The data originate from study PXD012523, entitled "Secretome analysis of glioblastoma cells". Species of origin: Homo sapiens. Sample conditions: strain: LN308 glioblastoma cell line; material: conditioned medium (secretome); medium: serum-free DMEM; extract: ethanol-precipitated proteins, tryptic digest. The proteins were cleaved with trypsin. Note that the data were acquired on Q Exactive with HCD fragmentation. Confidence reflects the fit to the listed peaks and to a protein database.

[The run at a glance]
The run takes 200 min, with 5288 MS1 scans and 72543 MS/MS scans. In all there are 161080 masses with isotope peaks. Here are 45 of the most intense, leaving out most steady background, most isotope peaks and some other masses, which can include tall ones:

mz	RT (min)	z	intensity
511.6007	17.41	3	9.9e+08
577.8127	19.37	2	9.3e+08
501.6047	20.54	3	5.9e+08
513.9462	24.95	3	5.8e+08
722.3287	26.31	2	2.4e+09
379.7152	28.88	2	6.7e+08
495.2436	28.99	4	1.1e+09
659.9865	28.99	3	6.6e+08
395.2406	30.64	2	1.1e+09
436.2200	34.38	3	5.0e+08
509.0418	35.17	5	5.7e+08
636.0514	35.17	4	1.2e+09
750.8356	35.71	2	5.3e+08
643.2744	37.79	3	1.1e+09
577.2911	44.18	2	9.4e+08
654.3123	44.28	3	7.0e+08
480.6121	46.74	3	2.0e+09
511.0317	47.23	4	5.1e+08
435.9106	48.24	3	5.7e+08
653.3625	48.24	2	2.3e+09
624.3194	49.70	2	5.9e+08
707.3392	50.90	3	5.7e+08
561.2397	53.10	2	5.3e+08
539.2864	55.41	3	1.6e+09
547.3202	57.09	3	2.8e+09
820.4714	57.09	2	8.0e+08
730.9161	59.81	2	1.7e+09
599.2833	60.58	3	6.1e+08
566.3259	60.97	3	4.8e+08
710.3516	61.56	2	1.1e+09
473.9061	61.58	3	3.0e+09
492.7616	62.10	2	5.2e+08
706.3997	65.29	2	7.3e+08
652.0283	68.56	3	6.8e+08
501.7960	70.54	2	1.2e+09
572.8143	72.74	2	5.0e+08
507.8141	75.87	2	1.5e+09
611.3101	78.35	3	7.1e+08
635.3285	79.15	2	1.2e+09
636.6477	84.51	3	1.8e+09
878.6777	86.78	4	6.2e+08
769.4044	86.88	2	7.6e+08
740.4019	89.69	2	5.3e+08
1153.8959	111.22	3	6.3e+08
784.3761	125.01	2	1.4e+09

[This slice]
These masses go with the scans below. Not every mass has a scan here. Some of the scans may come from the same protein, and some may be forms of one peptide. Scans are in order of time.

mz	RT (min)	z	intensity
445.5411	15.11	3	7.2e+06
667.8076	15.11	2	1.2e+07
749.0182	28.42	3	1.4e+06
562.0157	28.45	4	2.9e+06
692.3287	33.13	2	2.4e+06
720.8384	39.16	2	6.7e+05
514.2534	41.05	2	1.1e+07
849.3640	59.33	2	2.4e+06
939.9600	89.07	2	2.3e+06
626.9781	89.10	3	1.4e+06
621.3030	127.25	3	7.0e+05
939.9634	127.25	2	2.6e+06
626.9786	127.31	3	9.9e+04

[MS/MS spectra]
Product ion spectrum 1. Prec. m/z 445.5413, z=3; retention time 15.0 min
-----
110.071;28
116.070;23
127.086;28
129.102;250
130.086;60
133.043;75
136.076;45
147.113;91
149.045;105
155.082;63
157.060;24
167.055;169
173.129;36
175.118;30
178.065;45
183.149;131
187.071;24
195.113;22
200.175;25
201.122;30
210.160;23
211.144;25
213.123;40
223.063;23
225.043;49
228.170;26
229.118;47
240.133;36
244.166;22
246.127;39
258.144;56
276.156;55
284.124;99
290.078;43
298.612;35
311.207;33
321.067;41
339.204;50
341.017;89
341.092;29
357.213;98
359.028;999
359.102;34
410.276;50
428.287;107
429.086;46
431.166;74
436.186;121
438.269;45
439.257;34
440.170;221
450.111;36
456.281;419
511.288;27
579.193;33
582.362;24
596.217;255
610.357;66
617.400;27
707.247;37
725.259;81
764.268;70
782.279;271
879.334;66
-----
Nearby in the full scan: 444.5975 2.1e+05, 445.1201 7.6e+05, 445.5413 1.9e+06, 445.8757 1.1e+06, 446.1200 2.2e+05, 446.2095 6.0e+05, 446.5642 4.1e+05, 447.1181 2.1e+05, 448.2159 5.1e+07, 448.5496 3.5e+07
Candidate: KVEVPGEC[+57.0215]C[+57.0215]EK 0.99
What each peak is: int. PG-28 = 127.086 | y1-18 = 129.102 | y1-17 = 130.086 | imm. C(cam) = 133.043 | y1 = 147.113 | int. PG = 155.082 | int. GE = 187.071 | a2 = 200.175 | int. VE-28 = 201.122 | b2-18 = 210.160 | b2-17 = 211.144 | b2 = 228.170 | int. VE = 229.118 | y2-18 = 258.144 | y2 = 276.156 | int. PGE = 284.124 | int. EC[+57.0215] = 290.078 | y4(2+) = 298.612 | int. C[+57.0215]C[+57.0215] = 321.067 | b3-18 = 339.204 | b3 = 357.213 | a4 = 428.287 | y7-18(2+) = 431.166 | y3 = 436.186 | b4-18 = 438.269 | b4-17 = 439.257 | y7(2+) = 440.170 | int. EC[+57.0215]C[+57.0215] = 450.111 | b4 = 456.281 | y4-17 = 579.193 | a6 = 582.362 | y4 = 596.217 | b6 = 610.357 | y5-18 = 707.247 | y5 = 725.259 | y6-18 = 764.268 | y6 = 782.279 | y7 = 879.334

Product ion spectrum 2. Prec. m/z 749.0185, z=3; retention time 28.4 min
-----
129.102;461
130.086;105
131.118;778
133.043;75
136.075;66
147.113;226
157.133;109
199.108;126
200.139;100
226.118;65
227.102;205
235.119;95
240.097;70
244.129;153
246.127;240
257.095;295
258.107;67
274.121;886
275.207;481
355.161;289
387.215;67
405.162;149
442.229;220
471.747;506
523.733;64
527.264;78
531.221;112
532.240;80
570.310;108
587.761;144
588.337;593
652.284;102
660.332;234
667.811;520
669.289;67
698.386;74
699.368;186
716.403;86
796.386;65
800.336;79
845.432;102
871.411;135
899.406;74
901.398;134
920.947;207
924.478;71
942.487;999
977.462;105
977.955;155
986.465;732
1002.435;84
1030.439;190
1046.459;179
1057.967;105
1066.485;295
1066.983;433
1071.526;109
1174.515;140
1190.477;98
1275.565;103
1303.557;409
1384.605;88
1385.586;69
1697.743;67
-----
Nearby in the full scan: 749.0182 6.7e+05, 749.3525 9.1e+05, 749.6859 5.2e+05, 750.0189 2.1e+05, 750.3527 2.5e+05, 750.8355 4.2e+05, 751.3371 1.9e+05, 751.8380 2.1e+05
Candidate: LC[+57.0215]MVRPC[+57.0215]EQEPEQPTDKK 0.99
What each peak is: y1-18 = 129.102 | y1-17 = 130.086 | imm. C(cam) = 133.043 | y1 = 147.113 | int. PT = 199.108 | int. QP = 226.118 | int. EP = 227.102 | int. EQ-18 = 240.097 | int. DK = 244.129 | a2 = 246.127 | int. EQ = 258.107 | b2 = 274.121 | y2 = 275.207 | int. QEP = 355.161 | int. MVR = 387.215 | b3 = 405.162 | int. PTDK = 442.229 | y8(2+) = 471.747 | b8(2+) = 523.733 | y9-18(2+) = 527.264 | b9(2+) = 587.761 | y5 = 588.337 | b10(2+) = 652.284 | b5 = 660.332 | y6-18 = 698.386 | y6-17 = 699.368 | y7 = 845.432 | y14(2+) = 871.411 | b7-18 = 899.406 | y15(2+) = 920.947 | y8-18 = 924.478 | y8 = 942.487 | y16-18(2+) = 977.462 | y16-17(2+) = 977.955 | y16(2+) = 986.465 | b8 = 1046.459 | y17-17(2+) = 1057.967 | y17(2+) = 1066.485 | y17(2+) isotope = 1066.983 | y9 = 1071.526 | b9 = 1174.515 | a10 = 1275.565 | b10 = 1303.557

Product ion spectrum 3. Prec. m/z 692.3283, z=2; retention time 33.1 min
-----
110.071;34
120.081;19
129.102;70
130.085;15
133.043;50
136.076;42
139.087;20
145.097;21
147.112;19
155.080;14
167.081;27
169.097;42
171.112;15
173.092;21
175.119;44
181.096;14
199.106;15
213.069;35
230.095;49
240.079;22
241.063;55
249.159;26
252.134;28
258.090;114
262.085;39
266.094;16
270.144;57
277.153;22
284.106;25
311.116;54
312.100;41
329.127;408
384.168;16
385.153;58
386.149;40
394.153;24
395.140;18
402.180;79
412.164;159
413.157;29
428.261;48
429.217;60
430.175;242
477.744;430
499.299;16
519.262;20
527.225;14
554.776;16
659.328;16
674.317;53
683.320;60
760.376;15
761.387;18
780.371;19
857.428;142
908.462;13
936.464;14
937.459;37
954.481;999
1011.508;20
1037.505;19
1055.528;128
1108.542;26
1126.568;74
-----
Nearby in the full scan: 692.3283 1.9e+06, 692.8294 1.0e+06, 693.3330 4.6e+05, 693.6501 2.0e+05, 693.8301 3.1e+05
Candidate: C[+57.0215]PATPPTC[+57.0215]APGVR 0.99
What each peak is: a1 = 133.043 | int. AT-28 = 145.097 | int. PG = 155.080 | int. PA = 169.097 | int. TP-28 = 171.112 | int. AT = 173.092 | y1 = 175.119 | int. TP-18 = 181.096 | int. TP = 199.106 | a2 = 230.095 | b2-18 = 240.079 | int. PAT-18 = 252.134 | b2 = 258.090 | int. TC[+57.0215] = 262.085 | int. PAT = 270.144 | b3-18 = 311.116 | b3 = 329.127 | int. C[+57.0215]APG = 386.149 | a4 = 402.180 | b4-18 = 412.164 | y4 = 428.261 | y8(2+) = 429.217 | b4 = 430.175 | y9(2+) = 477.744 | y5 = 499.299 | y10-18(2+) = 519.262 | b5 = 527.225 | y11-18(2+) = 554.776 | y6 = 659.328 | prec-18(2+) = 683.320 | y7 = 760.376 | y8 = 857.428 | y9-18 = 936.464 | y9-17 = 937.459 | y9 = 954.481 | y10 = 1055.528 | y11 = 1126.568

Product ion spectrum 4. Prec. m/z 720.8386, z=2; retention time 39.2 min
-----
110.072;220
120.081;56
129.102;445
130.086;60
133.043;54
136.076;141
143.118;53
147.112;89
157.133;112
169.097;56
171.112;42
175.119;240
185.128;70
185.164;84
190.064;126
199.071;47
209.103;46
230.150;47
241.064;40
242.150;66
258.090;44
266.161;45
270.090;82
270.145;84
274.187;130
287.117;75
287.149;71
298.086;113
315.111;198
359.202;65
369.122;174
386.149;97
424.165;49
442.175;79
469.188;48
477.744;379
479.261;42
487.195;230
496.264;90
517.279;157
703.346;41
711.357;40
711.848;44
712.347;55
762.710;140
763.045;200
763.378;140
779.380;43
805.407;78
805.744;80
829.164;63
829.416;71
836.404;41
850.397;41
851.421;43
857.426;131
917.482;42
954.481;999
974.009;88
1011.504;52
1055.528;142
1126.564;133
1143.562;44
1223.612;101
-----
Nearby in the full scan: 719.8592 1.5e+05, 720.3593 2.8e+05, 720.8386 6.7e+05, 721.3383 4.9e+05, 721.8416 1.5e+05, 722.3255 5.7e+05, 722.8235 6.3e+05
Against scan 3, the neutral mass is about 57.02 Da heavier. Recurring here: scan 3's y1, y8, y9, y9(2+), y10 and y11. Moved by the same mass: scan 3's b2 to 315.111, b3 to 386.149, b4 to 487.195.
Candidate: [+57.0215]-C[+57.0215]PATPPTC[+57.0215]APGVR 0.85
What each peak is: imm. C(cam) = 133.043 | int. PA = 169.097 | y1 = 175.119 | a1 = 190.064 | int. PAT = 270.145 | y2 = 274.187 | a2 = 287.117 | b2 = 315.111 | b3 = 386.149 | b4-18 = 469.188 | y9(2+) = 477.744 | b4 = 487.195 | y8 = 857.426 | y9 = 954.481 | y10 = 1055.528 | y11 = 1126.564 | y12 = 1223.612

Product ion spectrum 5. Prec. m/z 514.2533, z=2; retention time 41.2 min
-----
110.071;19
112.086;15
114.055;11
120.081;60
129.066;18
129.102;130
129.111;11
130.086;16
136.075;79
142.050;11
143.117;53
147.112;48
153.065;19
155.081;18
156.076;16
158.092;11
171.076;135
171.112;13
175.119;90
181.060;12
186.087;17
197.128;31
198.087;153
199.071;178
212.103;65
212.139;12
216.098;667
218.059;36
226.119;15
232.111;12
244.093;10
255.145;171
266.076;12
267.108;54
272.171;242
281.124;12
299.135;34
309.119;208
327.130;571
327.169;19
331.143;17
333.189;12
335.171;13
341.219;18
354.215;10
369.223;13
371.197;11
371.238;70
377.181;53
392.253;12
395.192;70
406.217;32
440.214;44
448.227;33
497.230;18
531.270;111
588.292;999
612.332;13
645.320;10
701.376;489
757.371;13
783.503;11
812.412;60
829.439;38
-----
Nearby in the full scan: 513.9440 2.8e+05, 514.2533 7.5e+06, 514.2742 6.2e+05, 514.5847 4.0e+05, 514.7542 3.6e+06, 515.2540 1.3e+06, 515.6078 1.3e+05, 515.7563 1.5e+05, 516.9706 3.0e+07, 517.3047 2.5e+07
Candidate: [+26.0157]-DGQIGC[+57.0215]VPR 0.85
What each peak is: imm. R-17 = 112.086 | a1 = 114.055 | b1 = 142.050 | int. IG-28 = 143.117 | y1-17 = 158.092 | a2 = 171.076 | int. IG = 171.112 | y1 = 175.119 | b2-18 = 181.060 | int. GQ = 186.087 | int. VP = 197.128 | b2 = 199.071 | int. GC[+57.0215] = 218.059 | y2-17 = 255.145 | y2 = 272.171 | a3 = 299.135 | b3-18 = 309.119 | b3 = 327.130 | int. IGC[+57.0215] = 331.143 | y3-17 = 354.215 | y3 = 371.238 | b4 = 440.214 | b5 = 497.230 | y4 = 531.270 | y5 = 588.292 | y6 = 701.376 | y7-17 = 812.412 | y7 = 829.439

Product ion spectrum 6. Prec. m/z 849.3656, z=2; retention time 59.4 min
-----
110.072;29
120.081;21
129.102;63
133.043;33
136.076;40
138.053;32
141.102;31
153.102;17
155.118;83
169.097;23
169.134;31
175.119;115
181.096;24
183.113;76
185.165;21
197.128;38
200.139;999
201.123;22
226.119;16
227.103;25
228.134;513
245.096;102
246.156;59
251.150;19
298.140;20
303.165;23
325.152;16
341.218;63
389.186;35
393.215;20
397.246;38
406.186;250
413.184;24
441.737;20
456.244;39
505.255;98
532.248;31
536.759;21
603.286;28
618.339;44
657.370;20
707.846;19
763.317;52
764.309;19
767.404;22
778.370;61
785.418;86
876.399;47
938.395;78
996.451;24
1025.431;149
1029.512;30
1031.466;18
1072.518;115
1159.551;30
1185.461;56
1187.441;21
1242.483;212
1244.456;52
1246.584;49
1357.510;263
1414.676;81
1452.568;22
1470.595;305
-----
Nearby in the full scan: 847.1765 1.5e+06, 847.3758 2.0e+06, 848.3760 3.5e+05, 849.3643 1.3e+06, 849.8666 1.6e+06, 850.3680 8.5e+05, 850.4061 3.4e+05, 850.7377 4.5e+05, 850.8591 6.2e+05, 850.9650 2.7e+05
Candidate: [+57.0215]-AVLDGC[+57.0215]SC[+57.0215]C[+57.0215]LVC[+57.0215]AR 0.65
What each peak is: imm. C(cam) = 133.043 | y1 = 175.119 | a2 = 200.139 | b2 = 228.134 | y2 = 246.156 | b3 = 341.218 | y3 = 406.186 | b4 = 456.244 | y4 = 505.255 | y5 = 618.339 | y6 = 778.370 | y7 = 938.395 | y8 = 1025.431 | y9 = 1185.461 | y10 = 1242.483 | y11 = 1357.510 | b12 = 1452.568 | y12 = 1470.595

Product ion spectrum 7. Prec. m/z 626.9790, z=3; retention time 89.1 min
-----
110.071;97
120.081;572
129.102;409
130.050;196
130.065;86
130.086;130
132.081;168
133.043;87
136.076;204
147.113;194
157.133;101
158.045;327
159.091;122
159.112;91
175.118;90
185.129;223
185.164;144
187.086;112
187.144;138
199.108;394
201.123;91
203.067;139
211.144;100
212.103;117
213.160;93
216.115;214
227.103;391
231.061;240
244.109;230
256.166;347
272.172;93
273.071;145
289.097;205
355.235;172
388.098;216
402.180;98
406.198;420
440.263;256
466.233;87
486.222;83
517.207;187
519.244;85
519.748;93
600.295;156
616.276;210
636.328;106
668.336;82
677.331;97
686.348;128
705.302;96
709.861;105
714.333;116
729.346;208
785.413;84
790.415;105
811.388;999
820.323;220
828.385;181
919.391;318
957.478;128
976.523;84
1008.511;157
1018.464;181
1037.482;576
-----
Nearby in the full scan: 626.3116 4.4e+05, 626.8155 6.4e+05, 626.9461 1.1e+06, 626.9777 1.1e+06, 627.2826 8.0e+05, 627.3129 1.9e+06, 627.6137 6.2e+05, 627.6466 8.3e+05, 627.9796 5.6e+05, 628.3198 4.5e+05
Candidate: C[+57.0215]QLDVLLPEPNC[+57.0215]PAPR 0.99
What each peak is: a1 = 133.043 | y1 = 175.118 | y2 = 272.172 | b2 = 289.097 | b3 = 402.180 | y7(2+) = 406.198 | y4 = 440.263 | b4 = 517.207 | y9(2+) = 519.244 | y9(2+) isotope = 519.748 | y5 = 600.295 | b5 = 616.276 | y6 = 714.333 | y7 = 811.388 | y9 = 1037.482

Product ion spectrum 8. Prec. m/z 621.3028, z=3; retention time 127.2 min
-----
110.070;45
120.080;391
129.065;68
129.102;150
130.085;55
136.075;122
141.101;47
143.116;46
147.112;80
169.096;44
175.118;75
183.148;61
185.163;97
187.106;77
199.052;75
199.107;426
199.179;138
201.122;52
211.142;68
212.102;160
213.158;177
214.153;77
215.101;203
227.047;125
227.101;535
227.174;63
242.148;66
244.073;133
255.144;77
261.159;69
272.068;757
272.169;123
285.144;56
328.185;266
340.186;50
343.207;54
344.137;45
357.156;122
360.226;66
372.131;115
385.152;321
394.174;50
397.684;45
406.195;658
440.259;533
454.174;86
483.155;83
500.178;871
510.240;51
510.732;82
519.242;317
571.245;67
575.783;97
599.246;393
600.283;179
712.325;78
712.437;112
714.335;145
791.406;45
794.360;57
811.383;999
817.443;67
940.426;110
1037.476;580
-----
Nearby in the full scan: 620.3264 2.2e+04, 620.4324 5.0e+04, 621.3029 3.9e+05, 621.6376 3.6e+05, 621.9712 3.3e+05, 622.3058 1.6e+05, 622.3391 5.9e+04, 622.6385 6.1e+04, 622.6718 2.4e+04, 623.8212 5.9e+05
Relative to scan 7, the neutral mass is about 17.03 Da lighter. Shared peaks include that scan's y2, y4, y5, y6, y7, y7(2+), y9 and y9(2+). Moved by the same mass: scan 7's b2 to 272.068, b3 to 385.152, b4 to 500.178, b5 to 599.246.
Candidate: C[+57.0215]Q[-17.0265]LDVLLPEPNC[+57.0215]PAPR 0.75
What each peak is: int. PA-28 = 141.101 | int. PA = 169.096 | y1 = 175.118 | int. LP-28 = 183.148 | int. VL-28 = 185.163 | int. DV-28 = 187.106 | int. PE-28 = 199.107 | int. LL-28 = 199.179 | int. LP = 211.142 | int. PN = 212.102 | int. VL = 213.158 | int. DV = 215.101 | int. PE = 227.101 | int. LL = 227.174 | a2 = 244.073 | y2-17 = 255.144 | b2 = 272.068 | y2 = 272.169 | int. LDV = 328.185 | int. LPE = 340.186 | y3 = 343.207 | a3 = 357.156 | int. PNC[+57.0215] = 372.131 | b3 = 385.152 | y7-17(2+) = 397.684 | y7(2+) = 406.195 | y4 = 440.259 | b4-17 = 483.155 | b4 = 500.178 | y9-18(2+) = 510.240 | y9-17(2+) = 510.732 | y9(2+) = 519.242 | y10(2+) = 575.783 | b5 = 599.246 | y5 = 600.283 | b6 = 712.325 | y6 = 714.335 | y7-17 = 794.360 | y7 = 811.383 | y8 = 940.426 | y9 = 1037.476

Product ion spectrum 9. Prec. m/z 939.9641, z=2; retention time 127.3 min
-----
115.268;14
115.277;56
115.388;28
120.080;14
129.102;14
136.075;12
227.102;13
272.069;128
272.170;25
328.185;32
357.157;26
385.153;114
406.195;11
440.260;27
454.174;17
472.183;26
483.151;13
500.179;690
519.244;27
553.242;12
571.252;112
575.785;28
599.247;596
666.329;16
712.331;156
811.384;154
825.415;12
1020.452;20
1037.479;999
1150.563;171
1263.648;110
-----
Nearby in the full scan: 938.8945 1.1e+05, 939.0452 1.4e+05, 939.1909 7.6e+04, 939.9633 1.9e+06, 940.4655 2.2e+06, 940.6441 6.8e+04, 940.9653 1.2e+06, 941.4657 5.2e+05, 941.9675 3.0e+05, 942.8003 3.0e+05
Same neutral mass as scan 7, in a different charge state, but 38 min later. The peaks in common include scan 7's y2, y4, y7, y9 and y9(2+).
Candidate: C[+57.0215]QLDVLLPEPNC[+57.0215]PAPR 0.85
What each peak is: int. PE = 227.102 | b2-17 = 272.069 | y2 = 272.170 | int. LDV = 328.185 | b3-17 = 385.153 | y4 = 440.260 | b4-17 = 500.179 | y9(2+) = 519.244 | y10(2+) = 575.785 | b5-17 = 599.247 | b6-17 = 712.331 | y7 = 811.384 | b7-17 = 825.415 | y9-17 = 1020.452 | y9 = 1037.479 | y10 = 1150.563 | y11 = 1263.648

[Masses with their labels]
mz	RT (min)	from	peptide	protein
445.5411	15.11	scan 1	KVEVPGEC[+57.0215]C[+57.0215]EK	CCN3
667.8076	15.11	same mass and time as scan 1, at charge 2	KVEVPGEC[+57.0215]C[+57.0215]EK	CCN3
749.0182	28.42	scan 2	LC[+57.0215]MVRPC[+57.0215]EQEPEQPTDKK	CCN3
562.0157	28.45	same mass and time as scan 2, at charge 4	LC[+57.0215]MVRPC[+57.0215]EQEPEQPTDKK	CCN3
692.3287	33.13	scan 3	C[+57.0215]PATPPTC[+57.0215]APGVR	CCN3
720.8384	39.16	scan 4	[+57.0215]-C[+57.0215]PATPPTC[+57.0215]APGVR	CCN3
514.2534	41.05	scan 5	[+26.0157]-DGQIGC[+57.0215]VPR	CCN3
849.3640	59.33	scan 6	[+57.0215]-AVLDGC[+57.0215]SC[+57.0215]C[+57.0215]LVC[+57.0215]AR (uncertain)	CCN3, if the peptide is right
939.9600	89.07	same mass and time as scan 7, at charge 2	C[+57.0215]QLDVLLPEPNC[+57.0215]PAPR	CCN3
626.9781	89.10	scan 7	C[+57.0215]QLDVLLPEPNC[+57.0215]PAPR	CCN3
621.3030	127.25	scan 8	C[+57.0215]Q[-17.0265]LDVLLPEPNC[+57.0215]PAPR (uncertain)	CCN3, if the peptide is right
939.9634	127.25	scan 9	C[+57.0215]QLDVLLPEPNC[+57.0215]PAPR	CCN3
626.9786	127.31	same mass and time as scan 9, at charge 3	C[+57.0215]QLDVLLPEPNC[+57.0215]PAPR	CCN3

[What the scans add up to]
- Scans 1, 2, 3, 4, 5, 7 and 9: 5 peptides of CCN family member 3 (CCN3, P48745). These scans cover residues 43-55, 135-170 and 243-260 of its 357 residues. Scans 6 and 8 may belong here too.